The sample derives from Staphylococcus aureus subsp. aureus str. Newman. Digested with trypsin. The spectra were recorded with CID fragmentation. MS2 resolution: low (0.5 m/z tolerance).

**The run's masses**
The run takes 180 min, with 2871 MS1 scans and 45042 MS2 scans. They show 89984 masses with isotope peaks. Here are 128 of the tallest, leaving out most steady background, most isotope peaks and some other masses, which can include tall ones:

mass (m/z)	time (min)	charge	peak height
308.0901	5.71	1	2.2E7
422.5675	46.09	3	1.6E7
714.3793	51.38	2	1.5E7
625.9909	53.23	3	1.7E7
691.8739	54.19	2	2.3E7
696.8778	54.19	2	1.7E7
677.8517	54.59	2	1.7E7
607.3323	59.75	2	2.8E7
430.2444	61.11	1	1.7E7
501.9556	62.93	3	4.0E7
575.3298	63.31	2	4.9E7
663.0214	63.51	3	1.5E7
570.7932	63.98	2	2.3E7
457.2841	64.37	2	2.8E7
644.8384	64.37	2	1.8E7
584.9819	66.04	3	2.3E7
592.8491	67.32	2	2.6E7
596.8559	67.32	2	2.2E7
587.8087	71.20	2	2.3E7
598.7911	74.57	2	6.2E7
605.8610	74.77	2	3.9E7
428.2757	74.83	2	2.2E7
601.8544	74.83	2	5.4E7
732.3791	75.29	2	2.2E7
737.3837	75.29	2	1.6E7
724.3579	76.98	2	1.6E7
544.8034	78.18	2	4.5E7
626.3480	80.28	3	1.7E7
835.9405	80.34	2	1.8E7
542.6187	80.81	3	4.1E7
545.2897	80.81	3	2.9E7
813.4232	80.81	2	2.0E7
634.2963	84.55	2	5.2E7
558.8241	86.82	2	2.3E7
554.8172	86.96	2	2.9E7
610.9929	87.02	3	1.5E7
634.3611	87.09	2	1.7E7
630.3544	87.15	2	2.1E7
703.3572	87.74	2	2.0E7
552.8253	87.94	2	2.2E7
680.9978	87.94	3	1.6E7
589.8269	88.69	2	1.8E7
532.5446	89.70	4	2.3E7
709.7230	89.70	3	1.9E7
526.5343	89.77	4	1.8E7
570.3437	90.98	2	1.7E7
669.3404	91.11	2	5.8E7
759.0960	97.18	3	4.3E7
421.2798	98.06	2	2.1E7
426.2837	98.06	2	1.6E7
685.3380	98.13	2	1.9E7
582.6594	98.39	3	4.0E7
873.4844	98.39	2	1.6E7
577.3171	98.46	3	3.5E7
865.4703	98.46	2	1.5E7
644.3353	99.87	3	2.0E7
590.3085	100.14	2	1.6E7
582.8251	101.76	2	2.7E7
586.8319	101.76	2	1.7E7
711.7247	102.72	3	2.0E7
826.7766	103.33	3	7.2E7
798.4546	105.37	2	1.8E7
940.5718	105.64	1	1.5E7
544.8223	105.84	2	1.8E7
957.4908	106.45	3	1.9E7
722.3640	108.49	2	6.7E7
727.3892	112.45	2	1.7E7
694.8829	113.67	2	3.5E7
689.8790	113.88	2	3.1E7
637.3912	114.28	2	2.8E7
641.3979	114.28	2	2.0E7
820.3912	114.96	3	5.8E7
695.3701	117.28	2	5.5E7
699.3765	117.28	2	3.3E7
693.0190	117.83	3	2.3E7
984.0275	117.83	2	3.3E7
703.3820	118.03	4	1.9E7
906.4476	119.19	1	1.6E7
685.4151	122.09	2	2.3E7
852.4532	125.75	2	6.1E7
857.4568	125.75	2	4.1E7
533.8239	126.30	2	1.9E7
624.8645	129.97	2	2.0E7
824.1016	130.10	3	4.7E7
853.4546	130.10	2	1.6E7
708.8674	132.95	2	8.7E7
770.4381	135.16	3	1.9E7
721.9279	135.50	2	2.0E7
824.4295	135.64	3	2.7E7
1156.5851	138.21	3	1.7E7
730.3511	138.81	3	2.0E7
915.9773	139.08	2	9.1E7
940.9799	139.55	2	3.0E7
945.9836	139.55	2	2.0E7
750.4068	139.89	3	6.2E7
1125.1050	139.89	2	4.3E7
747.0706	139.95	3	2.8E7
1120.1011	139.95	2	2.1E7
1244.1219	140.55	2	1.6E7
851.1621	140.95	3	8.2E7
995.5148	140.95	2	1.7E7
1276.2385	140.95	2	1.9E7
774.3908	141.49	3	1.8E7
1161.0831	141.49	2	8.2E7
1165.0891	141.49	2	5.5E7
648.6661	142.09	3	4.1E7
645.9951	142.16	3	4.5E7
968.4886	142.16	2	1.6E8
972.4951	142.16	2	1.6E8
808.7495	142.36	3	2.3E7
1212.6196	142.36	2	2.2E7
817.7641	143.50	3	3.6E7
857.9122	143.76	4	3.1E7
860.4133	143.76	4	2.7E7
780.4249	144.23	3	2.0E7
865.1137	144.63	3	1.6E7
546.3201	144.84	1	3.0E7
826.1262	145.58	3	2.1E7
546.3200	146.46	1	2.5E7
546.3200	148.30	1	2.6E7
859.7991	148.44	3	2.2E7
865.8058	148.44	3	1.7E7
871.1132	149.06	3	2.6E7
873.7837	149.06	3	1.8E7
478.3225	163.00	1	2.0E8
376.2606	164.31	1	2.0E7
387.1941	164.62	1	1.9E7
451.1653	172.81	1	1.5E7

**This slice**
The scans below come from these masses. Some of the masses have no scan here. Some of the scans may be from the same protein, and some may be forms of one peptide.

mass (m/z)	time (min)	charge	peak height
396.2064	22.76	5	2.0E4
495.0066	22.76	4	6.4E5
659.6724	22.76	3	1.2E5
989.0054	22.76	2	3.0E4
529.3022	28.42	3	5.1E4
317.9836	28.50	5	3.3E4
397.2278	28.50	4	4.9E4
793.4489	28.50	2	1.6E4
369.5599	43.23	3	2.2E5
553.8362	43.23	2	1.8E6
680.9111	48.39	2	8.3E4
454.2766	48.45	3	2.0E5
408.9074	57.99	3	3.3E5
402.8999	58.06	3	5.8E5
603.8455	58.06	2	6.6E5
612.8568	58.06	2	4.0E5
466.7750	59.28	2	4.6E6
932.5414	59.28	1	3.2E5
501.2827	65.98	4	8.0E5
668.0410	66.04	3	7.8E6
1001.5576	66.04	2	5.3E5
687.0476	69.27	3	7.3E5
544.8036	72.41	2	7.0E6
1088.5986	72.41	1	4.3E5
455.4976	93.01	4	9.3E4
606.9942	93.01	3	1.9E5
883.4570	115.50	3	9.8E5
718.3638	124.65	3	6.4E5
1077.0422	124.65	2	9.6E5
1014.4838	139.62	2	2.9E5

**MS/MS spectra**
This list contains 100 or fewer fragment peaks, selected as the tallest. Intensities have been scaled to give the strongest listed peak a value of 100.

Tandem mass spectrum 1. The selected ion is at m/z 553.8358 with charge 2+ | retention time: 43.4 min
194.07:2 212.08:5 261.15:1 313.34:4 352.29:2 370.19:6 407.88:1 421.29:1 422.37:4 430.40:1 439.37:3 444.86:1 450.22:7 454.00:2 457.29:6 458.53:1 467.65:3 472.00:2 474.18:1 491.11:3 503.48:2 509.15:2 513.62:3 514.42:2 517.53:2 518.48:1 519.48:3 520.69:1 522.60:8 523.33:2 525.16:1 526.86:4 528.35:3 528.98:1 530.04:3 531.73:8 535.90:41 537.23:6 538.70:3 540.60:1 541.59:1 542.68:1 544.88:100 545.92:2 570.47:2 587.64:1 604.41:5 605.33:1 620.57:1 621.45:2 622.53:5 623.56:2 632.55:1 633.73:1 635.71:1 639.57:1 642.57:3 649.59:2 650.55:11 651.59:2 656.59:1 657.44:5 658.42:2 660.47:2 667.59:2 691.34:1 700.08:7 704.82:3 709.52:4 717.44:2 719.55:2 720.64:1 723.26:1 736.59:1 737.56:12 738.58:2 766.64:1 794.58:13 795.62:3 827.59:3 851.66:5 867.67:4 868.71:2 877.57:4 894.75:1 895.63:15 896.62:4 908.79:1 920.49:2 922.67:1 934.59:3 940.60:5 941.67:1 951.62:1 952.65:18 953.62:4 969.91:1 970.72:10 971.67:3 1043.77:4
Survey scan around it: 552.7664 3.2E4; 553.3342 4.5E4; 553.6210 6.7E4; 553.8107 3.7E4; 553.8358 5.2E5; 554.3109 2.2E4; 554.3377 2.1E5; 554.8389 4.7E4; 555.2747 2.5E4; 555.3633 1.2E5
Candidates, best first: {"R(+10)LGISLSGTGK(+8)": "99%"}
Fragment assignments: y2 212.08 | y3 313.34 | y4 370.19 | a4 422.37 | b4 450.22 | y5 457.29 | b5-H2O 519.48 | p-H2O 2+ 544.88 | y6 570.47 | a6 622.53 | b6 650.55 | b6 13C 651.59 | y7 657.44 | y7 13C 658.42 | a7 709.52 | b7-H2O 719.55 | b7-H2O 13C 720.64 | b7 737.56 | b7 13C 738.58 | b8 794.58 | b8 13C 795.62 | y9 827.59 | b9-H2O 877.57 | b9 895.63 | b9 13C 896.62 | b10-H2O 934.59 | y10 940.60 | y10 13C 941.67 | b10 952.65 | b10 13C 953.62

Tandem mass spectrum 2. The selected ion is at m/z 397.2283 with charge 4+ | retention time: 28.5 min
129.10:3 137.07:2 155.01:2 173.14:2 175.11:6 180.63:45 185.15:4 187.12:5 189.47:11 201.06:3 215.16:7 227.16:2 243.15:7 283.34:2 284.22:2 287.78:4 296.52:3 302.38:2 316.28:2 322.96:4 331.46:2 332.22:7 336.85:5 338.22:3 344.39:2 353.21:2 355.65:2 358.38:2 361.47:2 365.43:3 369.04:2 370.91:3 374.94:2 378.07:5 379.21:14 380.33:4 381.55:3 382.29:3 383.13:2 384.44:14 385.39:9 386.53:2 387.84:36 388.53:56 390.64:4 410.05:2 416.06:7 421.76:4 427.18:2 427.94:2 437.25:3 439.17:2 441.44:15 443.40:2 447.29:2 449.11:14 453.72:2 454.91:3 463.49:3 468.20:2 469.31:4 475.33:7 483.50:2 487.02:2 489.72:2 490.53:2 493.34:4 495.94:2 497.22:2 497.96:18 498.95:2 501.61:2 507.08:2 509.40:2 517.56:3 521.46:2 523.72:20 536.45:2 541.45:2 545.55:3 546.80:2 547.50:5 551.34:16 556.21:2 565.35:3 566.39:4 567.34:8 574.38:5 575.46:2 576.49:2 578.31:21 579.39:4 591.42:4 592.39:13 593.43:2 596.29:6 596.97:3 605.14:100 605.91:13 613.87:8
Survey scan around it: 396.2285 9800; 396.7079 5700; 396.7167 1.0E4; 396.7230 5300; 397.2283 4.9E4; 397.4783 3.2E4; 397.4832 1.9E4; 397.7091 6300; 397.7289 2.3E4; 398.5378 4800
Candidates, best first: {"QLVNHGHILVDGKR": "99%"}
Fragment assignments: y3 2+ 180.63 | b8-H2O 2+ 441.44 | y12 3+ 449.11 | y4 475.33 | y9 2+ or b9-H2O 2+ 497.96 | b5 592.39 | b5 13C 593.43 | b11-H2O 2+ 605.14

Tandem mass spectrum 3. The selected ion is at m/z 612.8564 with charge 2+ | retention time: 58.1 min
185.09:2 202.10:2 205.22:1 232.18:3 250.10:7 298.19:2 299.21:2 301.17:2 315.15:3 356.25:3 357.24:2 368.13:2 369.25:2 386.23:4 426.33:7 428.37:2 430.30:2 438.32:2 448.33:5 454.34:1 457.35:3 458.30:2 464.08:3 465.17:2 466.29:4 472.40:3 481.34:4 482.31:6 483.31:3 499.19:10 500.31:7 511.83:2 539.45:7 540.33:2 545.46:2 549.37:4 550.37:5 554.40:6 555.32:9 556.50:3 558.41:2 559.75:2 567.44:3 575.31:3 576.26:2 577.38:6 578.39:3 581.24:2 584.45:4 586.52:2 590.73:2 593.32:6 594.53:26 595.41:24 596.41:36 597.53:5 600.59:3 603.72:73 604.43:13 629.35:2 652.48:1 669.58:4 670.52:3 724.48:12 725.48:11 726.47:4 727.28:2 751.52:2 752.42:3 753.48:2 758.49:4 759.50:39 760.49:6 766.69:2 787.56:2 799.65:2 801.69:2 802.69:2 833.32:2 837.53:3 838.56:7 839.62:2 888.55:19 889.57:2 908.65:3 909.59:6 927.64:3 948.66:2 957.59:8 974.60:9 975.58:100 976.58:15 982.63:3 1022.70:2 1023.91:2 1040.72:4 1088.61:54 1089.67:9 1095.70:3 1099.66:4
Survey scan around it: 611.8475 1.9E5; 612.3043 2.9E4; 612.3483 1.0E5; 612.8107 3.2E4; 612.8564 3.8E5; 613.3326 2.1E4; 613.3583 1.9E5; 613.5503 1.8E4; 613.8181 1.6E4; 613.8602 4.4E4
Candidates, best first: {"K(+8)LSEYGLQLR(+10)": "99%"}
Fragment assignments: b2-H2O 232.18 | y2 298.19 | y3 426.33 | a4 438.32 | b4-H2O 448.33 | b4 466.29 | y4 539.45 | y4 13C 540.33 | y5 596.41 | y5 13C 597.53 | p-H2O 2+ 603.72 | b5 629.35 | y6 759.50 | y6 13C 760.49 | y7 888.55 | y7 13C 889.57 | b8-H2O 909.59 | b8 927.64 | y8-H2O 957.59 | y8 975.58 | y8 13C 976.58 | b9-H2O 1022.70 | b9 1040.72 | y9 1088.61 | y9 13C 1089.67

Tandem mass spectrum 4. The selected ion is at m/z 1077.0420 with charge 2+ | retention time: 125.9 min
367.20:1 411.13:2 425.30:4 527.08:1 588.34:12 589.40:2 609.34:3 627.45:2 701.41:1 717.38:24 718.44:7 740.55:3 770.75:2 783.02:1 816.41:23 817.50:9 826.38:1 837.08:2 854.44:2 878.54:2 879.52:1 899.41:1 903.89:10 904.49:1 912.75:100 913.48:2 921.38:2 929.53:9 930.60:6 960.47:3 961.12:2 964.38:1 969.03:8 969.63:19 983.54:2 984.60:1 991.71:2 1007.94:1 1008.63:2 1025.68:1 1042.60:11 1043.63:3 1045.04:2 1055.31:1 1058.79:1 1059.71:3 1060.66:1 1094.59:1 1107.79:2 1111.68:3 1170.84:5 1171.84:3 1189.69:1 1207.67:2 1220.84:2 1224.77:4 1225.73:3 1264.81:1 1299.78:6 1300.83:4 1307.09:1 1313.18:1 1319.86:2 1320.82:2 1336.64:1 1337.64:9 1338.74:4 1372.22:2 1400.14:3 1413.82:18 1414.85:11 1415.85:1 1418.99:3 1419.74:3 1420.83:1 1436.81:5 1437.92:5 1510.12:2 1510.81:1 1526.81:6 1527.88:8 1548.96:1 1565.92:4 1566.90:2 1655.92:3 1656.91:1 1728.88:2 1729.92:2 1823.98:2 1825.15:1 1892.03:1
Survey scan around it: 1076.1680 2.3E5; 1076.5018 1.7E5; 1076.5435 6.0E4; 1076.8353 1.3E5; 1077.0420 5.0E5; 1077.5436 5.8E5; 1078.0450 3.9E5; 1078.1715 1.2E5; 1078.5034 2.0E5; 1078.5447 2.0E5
Candidates, best first: {"SELPAEINEQLIVEYYSR": "99%"}
Fragment assignments: y3 425.30 | y4 588.34 | y4 13C 589.40 | b6-H2O 609.34 | y5 717.38 | y5 13C 718.44 | b7 740.55 | y6 816.41 | y6 13C 817.50 | y15 2+ 912.75 | y7 929.53 | y7 13C 930.60 | y16 2+ 969.03 | b9 983.54 | b9 13C 984.60 | y8 1042.60 | y8 13C 1043.63 | b10 1111.68 | b11-NH3 1207.67 | b11 1224.77 | b11 13C 1225.73 | y10 1299.78 | y10 13C 1300.83 | b12-H2O 1319.86 | b12-NH3 1320.82 | b12 1337.64 | b12 13C 1338.74 | y11 1413.82 | y11 13C 1414.85 | b13 1436.81 | b13 13C 1437.92 | y12 1526.81 | b14 1565.92 | b14 13C 1566.90 | y13 1655.92 | y13 13C 1656.91 | b15 1728.88 | b15 13C 1729.92 | b16 1892.03

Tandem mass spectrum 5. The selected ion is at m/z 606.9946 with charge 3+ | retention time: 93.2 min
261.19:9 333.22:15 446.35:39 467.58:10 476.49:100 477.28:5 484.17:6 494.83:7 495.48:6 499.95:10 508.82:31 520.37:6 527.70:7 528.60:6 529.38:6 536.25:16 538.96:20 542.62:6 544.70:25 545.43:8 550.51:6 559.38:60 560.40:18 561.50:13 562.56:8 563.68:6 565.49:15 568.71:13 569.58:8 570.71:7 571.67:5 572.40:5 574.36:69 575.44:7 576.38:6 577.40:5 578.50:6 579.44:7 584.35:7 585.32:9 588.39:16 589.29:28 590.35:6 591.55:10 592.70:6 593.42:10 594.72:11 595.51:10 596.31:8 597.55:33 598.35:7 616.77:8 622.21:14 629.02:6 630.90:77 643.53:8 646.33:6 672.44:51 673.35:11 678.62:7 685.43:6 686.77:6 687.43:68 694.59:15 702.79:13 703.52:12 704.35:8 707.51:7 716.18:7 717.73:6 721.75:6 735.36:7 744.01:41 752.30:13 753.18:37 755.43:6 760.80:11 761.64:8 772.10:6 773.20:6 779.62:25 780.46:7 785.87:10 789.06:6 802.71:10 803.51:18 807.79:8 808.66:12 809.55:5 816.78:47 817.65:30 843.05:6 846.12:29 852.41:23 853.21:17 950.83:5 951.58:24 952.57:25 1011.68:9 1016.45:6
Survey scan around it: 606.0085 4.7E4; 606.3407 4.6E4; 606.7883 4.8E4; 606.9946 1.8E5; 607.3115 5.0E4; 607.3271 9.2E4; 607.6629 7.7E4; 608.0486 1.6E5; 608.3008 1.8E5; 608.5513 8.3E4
Candidates, best first: {"KFGVHGENFMILLASR": "99%"}
Fragment assignments: y3 or b3 333.22 | y4 446.35 | b9-H2O 2+ 499.95 | b9 2+ 508.82 | y5 559.38 | y5 13C 560.40 | b10-H2O 2+ 565.49 | b10 2+ 574.36 | y10 2+ 597.55 | b11 2+ 630.90 | y6 672.44 | y6 13C 673.35 | b12 2+ 687.43 | y12 2+ 694.59 | y13 2+ or b13 2+ 744.01 | b7 755.43 | b14 2+ 779.62 | y7 803.51 | y15 2+ 846.12 | b9 1016.45

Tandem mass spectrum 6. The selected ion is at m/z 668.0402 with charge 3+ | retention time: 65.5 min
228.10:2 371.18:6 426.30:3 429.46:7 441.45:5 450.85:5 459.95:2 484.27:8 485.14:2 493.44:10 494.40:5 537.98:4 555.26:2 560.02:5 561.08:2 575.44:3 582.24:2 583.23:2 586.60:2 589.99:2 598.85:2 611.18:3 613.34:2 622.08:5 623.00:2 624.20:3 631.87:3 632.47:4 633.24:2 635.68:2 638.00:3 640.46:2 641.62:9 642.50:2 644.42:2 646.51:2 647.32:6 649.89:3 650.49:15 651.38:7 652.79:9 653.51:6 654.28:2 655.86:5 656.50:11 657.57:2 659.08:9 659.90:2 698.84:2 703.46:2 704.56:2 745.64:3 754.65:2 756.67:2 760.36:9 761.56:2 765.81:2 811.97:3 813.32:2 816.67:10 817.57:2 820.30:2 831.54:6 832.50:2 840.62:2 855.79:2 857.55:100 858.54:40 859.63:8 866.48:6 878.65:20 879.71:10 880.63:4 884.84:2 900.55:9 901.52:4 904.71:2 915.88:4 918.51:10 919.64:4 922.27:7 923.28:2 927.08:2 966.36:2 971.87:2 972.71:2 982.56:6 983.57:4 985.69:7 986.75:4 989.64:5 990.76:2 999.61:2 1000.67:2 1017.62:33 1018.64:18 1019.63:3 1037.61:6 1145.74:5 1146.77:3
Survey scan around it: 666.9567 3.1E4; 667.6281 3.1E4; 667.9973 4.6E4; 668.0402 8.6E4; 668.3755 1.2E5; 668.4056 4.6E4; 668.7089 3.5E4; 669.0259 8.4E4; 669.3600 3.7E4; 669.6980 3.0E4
Candidates, best first: {"RVDIPSYSVKPGQTISVR": "99%"}
Fragment assignments: b3 371.18 | y9 2+ 493.44 | y5 575.44 | b11 2+ 622.08 | b12-H2O 2+ 641.62 | b12 2+ or b6-H2O 650.49 | y12-H2O 2+ 659.08 | y7 or y14 2+ 760.36 | y15 2+ 816.67 | b7 831.54 | b7 13C 832.50 | y8 857.55 | y8 13C 858.54 | b8-H2O 900.55 | b8 918.51 | b8 13C 919.64 | y9 985.69 | y9 13C 986.75 | b9 1017.62 | b9 13C 1018.64 | b10 1145.74 | b10 13C 1146.77

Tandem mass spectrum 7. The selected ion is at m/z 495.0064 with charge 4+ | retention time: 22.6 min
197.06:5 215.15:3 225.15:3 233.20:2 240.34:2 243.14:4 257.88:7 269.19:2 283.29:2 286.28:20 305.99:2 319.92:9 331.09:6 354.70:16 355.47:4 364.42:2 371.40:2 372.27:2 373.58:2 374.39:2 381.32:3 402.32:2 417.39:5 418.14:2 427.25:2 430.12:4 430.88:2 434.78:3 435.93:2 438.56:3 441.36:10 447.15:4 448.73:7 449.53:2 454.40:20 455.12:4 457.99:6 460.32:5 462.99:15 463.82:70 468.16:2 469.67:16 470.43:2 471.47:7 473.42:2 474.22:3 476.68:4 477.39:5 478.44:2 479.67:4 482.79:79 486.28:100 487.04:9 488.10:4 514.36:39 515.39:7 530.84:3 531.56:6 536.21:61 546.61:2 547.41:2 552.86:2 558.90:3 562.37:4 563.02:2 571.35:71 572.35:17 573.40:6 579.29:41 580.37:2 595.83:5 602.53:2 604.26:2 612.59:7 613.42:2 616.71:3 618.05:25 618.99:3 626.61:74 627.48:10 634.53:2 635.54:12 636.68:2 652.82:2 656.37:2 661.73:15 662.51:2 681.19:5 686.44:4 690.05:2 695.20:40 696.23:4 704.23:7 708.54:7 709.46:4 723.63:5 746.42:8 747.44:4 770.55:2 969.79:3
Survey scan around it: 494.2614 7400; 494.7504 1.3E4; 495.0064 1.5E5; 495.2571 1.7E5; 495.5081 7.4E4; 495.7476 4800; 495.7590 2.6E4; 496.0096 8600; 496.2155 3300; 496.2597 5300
Candidates, best first: {"ELEKRPYAPGQHGPNQR": "99%"}
Fragment assignments: a2 215.15 | b2-H2O 225.15 | b2 243.14 | y5 2+ or y2-NH3 286.28 | b5-H2O 2+ 319.92 | y6 2+ or y10 3+ 354.70 | y12 3+ 441.36 | b12 3+ 469.67 | y4 514.36 | y4 13C 515.39 | y14 3+ 536.21 | y5 or b10 2+ 571.35 | y15 3+ 579.29 | b11-H2O 2+ 626.61 | b11 2+ 635.54 | y12 2+ 661.73

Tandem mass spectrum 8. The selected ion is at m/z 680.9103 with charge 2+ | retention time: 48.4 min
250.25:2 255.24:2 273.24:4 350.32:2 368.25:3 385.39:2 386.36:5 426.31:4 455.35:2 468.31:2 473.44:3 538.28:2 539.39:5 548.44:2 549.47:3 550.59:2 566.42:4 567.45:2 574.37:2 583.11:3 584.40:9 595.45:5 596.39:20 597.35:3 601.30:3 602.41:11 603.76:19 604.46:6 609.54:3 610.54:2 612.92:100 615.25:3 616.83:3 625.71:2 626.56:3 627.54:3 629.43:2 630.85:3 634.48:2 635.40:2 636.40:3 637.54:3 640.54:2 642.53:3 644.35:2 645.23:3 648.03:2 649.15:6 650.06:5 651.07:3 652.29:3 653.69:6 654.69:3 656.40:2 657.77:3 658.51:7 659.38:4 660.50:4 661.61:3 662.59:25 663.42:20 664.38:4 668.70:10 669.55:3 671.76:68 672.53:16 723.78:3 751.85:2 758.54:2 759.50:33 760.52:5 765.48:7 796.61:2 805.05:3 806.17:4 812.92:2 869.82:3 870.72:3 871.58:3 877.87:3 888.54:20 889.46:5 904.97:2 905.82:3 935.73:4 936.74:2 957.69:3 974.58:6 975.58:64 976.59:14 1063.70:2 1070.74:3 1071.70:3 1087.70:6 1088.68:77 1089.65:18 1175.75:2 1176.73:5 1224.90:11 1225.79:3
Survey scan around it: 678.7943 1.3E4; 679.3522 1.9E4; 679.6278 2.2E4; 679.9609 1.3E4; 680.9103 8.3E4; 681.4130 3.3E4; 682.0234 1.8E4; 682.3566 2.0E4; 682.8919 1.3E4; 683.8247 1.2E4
Relative to scan 3, the neutral mass is about 136.11 Da heavier. Recurring here: that scan's y3, y4, y5, y6, y7, y8 and y9. Moved by the same mass: scan 3's b4 to 602.41 (b5 here), b5 to 765.48 (b6 here), b8 to 1063.70 (b9 here), b9 to 1176.73 (b10 here).
Candidates, best first: {"K(+8)K(+8)LSEYGLQLR(+10)": "99%"}
Fragment assignments: b2-H2O 255.24 | b2 273.24 | b3 386.36 | y3 426.31 | b4-H2O 455.35 | b4 473.44 | y4 539.39 | b5-H2O 584.40 | y5 596.39 | y5 13C 597.35 | b5 602.41 | y10 2+ 612.92 | p-H2O 2+ 671.76 | y6 759.50 | y6 13C 760.52 | b6 765.48 | y7 888.54 | y7 13C 889.46 | y8 975.58 | y8 13C 976.59 | b9 1063.70 | y9-H2O 1070.74 | y9 1088.68 | y9 13C 1089.65 | b10 1176.73 | y10 1224.90 | y10 13C 1225.79

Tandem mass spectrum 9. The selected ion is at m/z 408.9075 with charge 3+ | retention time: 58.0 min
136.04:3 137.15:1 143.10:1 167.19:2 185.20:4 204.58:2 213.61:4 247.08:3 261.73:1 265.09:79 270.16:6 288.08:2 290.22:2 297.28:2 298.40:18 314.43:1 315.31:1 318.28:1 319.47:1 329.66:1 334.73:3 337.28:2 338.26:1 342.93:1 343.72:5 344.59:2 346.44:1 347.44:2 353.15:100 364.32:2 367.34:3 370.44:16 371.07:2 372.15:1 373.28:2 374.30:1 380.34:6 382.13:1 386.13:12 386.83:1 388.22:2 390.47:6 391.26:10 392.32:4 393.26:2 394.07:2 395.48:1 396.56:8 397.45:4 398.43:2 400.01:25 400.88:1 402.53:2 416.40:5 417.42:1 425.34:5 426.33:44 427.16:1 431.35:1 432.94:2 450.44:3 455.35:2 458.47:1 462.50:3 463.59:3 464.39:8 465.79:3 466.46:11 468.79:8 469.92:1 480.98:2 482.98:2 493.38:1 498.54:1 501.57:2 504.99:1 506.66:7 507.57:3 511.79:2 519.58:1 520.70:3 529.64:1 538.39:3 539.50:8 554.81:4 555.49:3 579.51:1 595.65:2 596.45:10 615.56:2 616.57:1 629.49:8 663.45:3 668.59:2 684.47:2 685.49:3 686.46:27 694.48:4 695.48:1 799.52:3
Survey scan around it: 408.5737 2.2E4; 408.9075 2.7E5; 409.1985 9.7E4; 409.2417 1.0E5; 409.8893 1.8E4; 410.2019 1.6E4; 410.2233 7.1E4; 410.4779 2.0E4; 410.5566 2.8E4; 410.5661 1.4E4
Same neutral mass as scan 3, in a different charge state and at about the same time. Recurring here: scan 3's b4, b5, y2, y3, y4 and y5.
Candidates, best first: {"K(+8)LSEYGLQLR(+10)": "99%"}
Fragment assignments: y1 185.20 | y2 298.40 | y6 2+ 380.34 | b7-H2O 2+ 391.26 | y3 426.33 | y3 13C 427.16 | b8 2+ 464.39 | b4 466.46 | y4 539.50 | y5 596.45 | b5 629.49 | b6 686.46 | b7 799.52

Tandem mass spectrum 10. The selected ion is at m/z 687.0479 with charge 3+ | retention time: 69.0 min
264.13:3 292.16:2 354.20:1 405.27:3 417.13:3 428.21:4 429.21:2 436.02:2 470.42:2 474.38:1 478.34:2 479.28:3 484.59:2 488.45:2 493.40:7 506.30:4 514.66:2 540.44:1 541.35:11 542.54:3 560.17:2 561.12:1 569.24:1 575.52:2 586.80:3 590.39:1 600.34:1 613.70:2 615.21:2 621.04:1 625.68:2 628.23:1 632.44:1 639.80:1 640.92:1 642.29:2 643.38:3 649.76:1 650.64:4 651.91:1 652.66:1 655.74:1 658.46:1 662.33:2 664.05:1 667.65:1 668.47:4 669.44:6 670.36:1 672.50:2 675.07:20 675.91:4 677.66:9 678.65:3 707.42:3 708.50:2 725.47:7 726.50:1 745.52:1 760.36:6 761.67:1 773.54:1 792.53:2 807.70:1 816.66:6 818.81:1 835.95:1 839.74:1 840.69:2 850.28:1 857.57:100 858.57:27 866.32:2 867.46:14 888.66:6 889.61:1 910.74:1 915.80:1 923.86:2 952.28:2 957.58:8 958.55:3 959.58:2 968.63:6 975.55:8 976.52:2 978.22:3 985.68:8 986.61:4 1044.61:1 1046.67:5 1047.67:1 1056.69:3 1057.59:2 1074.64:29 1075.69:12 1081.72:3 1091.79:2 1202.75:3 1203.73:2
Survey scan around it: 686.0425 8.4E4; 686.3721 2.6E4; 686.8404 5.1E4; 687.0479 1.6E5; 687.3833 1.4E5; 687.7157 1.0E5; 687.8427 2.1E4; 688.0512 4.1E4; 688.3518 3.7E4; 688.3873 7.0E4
Relative to scan 6, this peptide measures about 57.02 Da heavier. Recurring here: scan 6's y5, y8, y9, y9 2+ and y15 2+. Shifted by that mass: that scan's b3 to 428.21, b7 to 888.66, b8 to 975.55, b9 to 1074.64, b10 to 1202.75.
Candidates, best first: {"(cam)-RVDIPSYSVKPGQTISVR": "65%"}
Fragment assignments: b3 428.21 | b8 2+ 488.45 | y9 2+ 493.40 | b4 541.35 | b4 13C 542.54 | y5 575.52 | b11 2+ 650.64 | b6-H2O 707.42 | b6-H2O 13C 708.50 | b6 725.47 | b6 13C 726.50 | y15 2+ 816.66 | y8 857.57 | y8 13C 858.57 | b7 888.66 | b7 13C 889.61 | b8-H2O 957.58 | y9-NH3 968.63 | b8 975.55 | b8 13C 976.52 | y9 985.68 | y9 13C 986.61 | b9 1074.64 | b9 13C 1075.69 | b10 1202.75 | b10 13C 1203.73

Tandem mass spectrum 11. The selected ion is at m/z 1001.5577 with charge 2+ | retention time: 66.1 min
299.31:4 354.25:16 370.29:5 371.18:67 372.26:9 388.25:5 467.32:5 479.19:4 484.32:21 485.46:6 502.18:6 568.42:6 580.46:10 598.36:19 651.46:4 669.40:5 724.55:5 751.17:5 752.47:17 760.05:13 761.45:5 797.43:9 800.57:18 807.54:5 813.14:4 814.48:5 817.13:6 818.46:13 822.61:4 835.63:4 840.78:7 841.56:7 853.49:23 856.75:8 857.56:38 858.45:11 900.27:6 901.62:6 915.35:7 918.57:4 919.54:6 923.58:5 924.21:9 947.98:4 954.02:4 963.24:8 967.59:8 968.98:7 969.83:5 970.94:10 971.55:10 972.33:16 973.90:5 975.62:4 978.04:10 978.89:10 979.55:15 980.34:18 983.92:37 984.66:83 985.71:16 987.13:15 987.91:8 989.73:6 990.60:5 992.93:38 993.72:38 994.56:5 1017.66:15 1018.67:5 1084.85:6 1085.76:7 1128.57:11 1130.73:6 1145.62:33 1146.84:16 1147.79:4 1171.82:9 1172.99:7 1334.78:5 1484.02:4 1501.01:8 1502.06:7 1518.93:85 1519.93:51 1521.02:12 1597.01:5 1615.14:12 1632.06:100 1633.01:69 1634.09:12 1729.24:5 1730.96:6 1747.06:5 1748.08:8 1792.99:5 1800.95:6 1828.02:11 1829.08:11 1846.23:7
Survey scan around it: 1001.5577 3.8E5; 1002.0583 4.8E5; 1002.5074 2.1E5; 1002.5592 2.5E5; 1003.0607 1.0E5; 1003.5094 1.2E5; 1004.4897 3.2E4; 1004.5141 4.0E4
The same neutral mass as scan 6, in a different charge state. The peaks in common include that scan's b3, b8, b9, b10 and y8.
Candidates, best first: {"RVDIPSYSVKPGQTISVR": "99%"}
Fragment assignments: b3-NH3 354.25 | b3 371.18 | b3 13C 372.26 | b4-NH3 467.32 | b4 484.32 | b4 13C 485.46 | b6-NH3 651.46 | y14 2+ 760.05 | b7-NH3 814.48 | y8 857.56 | y8 13C 858.45 | b8-NH3 901.62 | b8 918.57 | y17 2+ 923.58 | y9-H2O 967.59 | p-H2O 2+ 992.93 | b9 1017.66 | b9 13C 1018.67 | y10 1084.85 | b10-NH3 1128.57 | b10 1145.62 | y11 1171.82 | y11 13C 1172.99 | y12 1334.78 | y14-H2O or a14 1501.01 | y14 1518.93 | y14 13C 1519.93 | y15 1632.06 | y15 13C 1633.01 | y16 1747.06 | b17 1828.02 | b17 13C 1829.08 | y17 1846.23

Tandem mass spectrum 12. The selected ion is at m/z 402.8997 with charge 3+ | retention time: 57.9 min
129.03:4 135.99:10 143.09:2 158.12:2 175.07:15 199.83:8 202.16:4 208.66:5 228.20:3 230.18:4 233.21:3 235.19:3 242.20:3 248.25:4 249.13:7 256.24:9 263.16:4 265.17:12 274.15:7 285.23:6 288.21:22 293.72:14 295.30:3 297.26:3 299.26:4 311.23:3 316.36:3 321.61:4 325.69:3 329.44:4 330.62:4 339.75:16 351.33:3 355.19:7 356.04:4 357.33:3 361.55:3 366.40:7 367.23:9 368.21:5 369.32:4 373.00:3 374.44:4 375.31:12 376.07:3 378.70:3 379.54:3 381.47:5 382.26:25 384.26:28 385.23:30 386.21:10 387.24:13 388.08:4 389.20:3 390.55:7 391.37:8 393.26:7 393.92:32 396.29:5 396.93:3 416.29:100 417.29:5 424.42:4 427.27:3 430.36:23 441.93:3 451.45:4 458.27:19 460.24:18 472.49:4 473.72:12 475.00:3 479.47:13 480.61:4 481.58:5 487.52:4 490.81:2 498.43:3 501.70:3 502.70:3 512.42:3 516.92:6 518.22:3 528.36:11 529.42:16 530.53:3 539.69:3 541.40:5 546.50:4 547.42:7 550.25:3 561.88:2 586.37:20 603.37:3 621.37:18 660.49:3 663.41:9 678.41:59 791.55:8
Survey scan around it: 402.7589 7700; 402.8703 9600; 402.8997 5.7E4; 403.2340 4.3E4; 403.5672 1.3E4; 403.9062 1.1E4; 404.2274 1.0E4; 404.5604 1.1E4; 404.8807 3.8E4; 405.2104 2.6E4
Candidates, best first: {"KLSEYGLQLR": "99%"}
Fragment assignments: immonium Y 135.99 | y1 175.07 | b2 242.20 | y4 2+ 265.17 | y2 288.21 | y5 2+ 293.72 | b6 2+ 339.75 | y6 2+ 375.31 | b7-H2O 2+ 387.24 | y3 416.29 | y3 13C 417.29 | b4 458.27 | b8 2+ 460.24 | y4 529.42 | y4 13C 530.53 | y5 586.37 | b5 621.37 | b6 678.41

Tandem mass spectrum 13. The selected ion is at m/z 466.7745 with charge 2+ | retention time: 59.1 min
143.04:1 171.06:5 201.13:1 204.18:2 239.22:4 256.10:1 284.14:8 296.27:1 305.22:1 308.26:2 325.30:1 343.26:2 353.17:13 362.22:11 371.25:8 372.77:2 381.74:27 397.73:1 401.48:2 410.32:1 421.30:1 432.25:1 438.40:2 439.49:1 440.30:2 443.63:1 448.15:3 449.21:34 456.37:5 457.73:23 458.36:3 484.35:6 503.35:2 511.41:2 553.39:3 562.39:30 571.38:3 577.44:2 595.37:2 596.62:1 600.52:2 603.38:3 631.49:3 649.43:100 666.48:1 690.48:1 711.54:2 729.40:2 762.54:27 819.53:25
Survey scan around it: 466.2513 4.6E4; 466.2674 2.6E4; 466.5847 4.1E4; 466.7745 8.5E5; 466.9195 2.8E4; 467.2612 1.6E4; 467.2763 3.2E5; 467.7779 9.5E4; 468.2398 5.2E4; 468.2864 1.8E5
Candidates, best first: {"LGISLSGTGK": "99%"}
Fragment assignments: b2 171.06 | y2 204.18 | b3 284.14 | y3 305.22 | b4-H2O 353.17 | y4 362.22 | b4 371.25 | y8-H2O 2+ 372.77 | y8 2+ 381.74 | y5 449.21 | a5 456.37 | p-H2O 2+ 457.73 | b5 484.35 | b6-H2O 553.39 | y6 562.39 | b6 571.38 | y7-H2O 631.49 | y7 649.43 | b8 729.40 | y8 762.54 | y9 819.53

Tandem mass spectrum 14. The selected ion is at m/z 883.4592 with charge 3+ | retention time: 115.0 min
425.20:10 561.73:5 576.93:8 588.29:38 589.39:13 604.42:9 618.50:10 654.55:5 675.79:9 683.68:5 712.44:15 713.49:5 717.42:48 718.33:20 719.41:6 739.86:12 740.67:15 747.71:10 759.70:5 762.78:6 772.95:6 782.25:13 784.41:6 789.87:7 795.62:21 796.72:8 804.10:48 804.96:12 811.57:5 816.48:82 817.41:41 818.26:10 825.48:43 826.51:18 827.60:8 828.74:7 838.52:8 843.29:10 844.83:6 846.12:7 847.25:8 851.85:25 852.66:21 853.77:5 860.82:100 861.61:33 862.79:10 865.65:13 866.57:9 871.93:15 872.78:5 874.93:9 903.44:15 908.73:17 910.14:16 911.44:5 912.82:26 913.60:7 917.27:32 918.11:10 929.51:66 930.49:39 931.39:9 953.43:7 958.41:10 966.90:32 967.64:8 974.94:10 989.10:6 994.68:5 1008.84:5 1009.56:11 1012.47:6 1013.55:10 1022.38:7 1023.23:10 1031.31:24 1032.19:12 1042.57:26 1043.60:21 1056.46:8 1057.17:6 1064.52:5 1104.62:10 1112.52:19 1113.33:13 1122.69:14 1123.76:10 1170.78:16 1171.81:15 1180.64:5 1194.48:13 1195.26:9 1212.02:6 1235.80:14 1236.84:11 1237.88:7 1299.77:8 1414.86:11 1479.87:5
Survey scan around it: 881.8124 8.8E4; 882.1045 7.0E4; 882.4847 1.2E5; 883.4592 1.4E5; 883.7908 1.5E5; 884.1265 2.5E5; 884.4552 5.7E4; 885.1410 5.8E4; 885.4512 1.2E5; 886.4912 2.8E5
Relative to scan 4, this peptide measures about 495.29 Da heavier. Shared peaks include scan 4's y3, y4, y5, y6, y7, y8, y10 and y15 2+. Shifted by that mass: that scan's b7 to 1235.80 (b11 here).
Candidates, best first: {"LPERSELPAEINEQLIVEYYSR": "99%"}
Fragment assignments: y3 425.20 | b10 2+ 561.73 | y4 588.29 | y4 13C 589.39 | b11 2+ 618.50 | b6 712.44 | b6 13C 713.49 | y5 717.42 | y5 13C 718.33 | b13 2+ 739.86 | b14 2+ 804.10 | y6 816.48 | y6 13C 817.41 | b7 825.48 | b7 13C 826.51 | b15 2+ 860.82 | y7-H2O 911.44 | y15 2+ 912.82 | b16 2+ 917.27 | y7 929.51 | y7 13C 930.49 | b17 2+ 966.90 | b18 2+ 1031.31 | y8 1042.57 | y8 13C 1043.60 | b10-H2O 1104.62 | b19 2+ 1112.52 | b10 1122.69 | b10 13C 1123.76 | y9 1170.78 | b20 2+ 1194.48 | b11 1235.80 | b11 13C 1236.84 | y10 1299.77

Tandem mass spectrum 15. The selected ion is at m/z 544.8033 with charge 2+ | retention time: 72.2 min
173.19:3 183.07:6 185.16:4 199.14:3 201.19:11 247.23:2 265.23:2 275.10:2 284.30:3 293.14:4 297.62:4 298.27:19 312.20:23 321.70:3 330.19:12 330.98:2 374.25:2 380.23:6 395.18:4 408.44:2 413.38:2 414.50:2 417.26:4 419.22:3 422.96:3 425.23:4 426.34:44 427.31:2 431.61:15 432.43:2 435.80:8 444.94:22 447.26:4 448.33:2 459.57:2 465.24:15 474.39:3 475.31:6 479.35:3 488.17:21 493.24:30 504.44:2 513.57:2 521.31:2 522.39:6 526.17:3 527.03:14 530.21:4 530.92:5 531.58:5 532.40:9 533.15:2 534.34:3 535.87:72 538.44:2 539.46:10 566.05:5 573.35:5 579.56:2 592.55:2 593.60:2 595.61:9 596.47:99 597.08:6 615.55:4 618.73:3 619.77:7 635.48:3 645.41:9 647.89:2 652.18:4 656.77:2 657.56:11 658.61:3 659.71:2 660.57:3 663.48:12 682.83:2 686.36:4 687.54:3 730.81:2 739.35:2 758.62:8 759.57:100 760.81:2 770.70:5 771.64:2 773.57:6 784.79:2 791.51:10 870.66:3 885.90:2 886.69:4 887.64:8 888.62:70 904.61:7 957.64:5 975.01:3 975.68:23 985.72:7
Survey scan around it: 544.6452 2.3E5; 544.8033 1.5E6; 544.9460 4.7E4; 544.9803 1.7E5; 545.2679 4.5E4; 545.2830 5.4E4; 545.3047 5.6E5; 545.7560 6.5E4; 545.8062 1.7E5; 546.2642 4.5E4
Relative to scan 3, this peptide measures about 136.11 Da lighter. The peaks in common include scan 3's y2, y3, y4, y5, y6, y7 and y8. Moved by the same mass: scan 3's b4 to 330.19 (b3 here), b5 to 493.24 (b4 here), b8 to 791.51 (b7 here), b9 to 904.61 (b8 here).
Candidates, best first: {"LSEYGLQLR(+10)": "99%"}
Fragment assignments: a2 173.19 | y1 185.16 | b2 201.19 | y2 298.27 | b3-H2O 312.20 | b3 330.19 | y3 426.34 | y3 13C 427.31 | y7 2+ 444.94 | b4-H2O 475.31 | b4 493.24 | b5-H2O 532.40 | p-H2O 2+ 535.87 | y4 539.46 | y5 596.47 | a6 635.48 | b6-H2O 645.41 | b6 663.48 | y6 759.57 | b7-H2O 773.57 | b7 791.51 | y7-H2O 870.66 | y7 888.62 | b8 904.61 | y8-H2O 957.64 | y8 975.68

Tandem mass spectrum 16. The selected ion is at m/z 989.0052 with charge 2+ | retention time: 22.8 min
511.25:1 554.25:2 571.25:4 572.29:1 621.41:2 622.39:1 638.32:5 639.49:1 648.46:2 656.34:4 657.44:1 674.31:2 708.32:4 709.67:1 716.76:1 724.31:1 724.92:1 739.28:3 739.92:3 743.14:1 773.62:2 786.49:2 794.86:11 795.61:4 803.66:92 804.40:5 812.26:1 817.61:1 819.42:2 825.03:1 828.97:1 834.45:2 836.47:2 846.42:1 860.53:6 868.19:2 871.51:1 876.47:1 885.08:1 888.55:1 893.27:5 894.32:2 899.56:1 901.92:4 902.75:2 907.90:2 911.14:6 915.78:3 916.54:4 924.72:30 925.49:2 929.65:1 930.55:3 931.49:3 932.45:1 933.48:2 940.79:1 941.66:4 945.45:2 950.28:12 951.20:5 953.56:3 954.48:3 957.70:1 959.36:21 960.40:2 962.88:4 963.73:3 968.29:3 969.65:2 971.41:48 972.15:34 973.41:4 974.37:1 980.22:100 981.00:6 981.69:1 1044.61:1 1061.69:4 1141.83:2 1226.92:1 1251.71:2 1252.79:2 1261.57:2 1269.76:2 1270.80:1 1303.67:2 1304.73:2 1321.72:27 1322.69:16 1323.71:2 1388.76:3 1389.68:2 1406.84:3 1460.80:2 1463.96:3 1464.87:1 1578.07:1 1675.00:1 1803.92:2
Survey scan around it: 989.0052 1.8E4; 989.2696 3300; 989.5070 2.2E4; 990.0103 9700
Candidates, best first: {"ELEKRPYAPGQHGPNQR": "99%"}
Fragment assignments: y5 571.25 | y5 13C 572.29 | b5-H2O 638.32 | b5-H2O 13C 639.49 | b5 656.34 | b5 13C 657.44 | y6 708.32 | y13 2+ 739.28 | y14-NH3 2+ or y14-H2O 2+ 794.86 | y14 2+ 803.66 | y15 2+ 868.19 | y8 893.27 | y8 13C 894.32 | b7 916.54 | y16 2+ 924.72 | a8 959.36 | b8-H2O 969.65 | y9-NH3 973.41 | y9-NH3 13C 974.37 | p-H2O 2+ 980.22 | y10 1061.69 | b11 1269.76 | b11 13C 1270.80 | y12-NH3 1304.73 | y12 1321.72 | y12 13C 1322.69 | b12-H2O 1388.76 | b12 1406.84

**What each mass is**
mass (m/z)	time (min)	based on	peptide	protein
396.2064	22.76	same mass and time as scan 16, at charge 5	ELEKRPYAPGQHGPNQR	rpsD
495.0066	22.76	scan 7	ELEKRPYAPGQHGPNQR	rpsD
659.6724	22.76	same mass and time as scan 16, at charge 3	ELEKRPYAPGQHGPNQR	rpsD
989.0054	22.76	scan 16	ELEKRPYAPGQHGPNQR	rpsD
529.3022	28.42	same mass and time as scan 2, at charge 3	QLVNHGHILVDGKR	rpsD
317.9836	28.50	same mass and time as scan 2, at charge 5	QLVNHGHILVDGKR	rpsD
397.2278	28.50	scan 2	QLVNHGHILVDGKR	rpsD
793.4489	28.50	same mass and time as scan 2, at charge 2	QLVNHGHILVDGKR	rpsD
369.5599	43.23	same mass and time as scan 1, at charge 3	R(+10)LGISLSGTGK(+8)	rpsD
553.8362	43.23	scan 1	R(+10)LGISLSGTGK(+8)	rpsD
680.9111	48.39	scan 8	K(+8)K(+8)LSEYGLQLR(+10)	rpsD
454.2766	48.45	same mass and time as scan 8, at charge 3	K(+8)K(+8)LSEYGLQLR(+10)	rpsD
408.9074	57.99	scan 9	K(+8)LSEYGLQLR(+10)	rpsD
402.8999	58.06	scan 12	KLSEYGLQLR	rpsD
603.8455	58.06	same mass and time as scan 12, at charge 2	KLSEYGLQLR	rpsD
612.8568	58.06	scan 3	K(+8)LSEYGLQLR(+10)	rpsD
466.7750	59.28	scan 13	LGISLSGTGK	rpsD
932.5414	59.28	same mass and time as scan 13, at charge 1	LGISLSGTGK	rpsD
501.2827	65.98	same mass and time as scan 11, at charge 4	RVDIPSYSVKPGQTISVR	rpsD
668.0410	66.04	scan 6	RVDIPSYSVKPGQTISVR	rpsD
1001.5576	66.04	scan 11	RVDIPSYSVKPGQTISVR	rpsD
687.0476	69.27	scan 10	(cam)-RVDIPSYSVKPGQTISVR (uncertain)	rpsD, if the peptide is right
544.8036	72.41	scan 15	LSEYGLQLR(+10)	rpsD
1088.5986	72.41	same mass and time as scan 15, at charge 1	LSEYGLQLR(+10)	rpsD
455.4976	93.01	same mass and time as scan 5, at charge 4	KFGVHGENFMILLASR	rpsD
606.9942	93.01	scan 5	KFGVHGENFMILLASR	rpsD
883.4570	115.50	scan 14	LPERSELPAEINEQLIVEYYSR	rpsD
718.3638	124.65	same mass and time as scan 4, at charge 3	SELPAEINEQLIVEYYSR	rpsD
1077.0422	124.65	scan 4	SELPAEINEQLIVEYYSR	rpsD
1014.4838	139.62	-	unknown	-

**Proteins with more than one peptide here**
- Scans 1, 2, 3, 4, 5, 6, 7, 8, 9, 11, 12, 13, 14, 15 and 16: 11 peptides of Small ribosomal subunit protein uS4 (rpsD, A6QHQ3). These scans cover residues 14-52, 78-93, 112-142 and 179-200 of its 200 residues. Scan 10 may belong here too.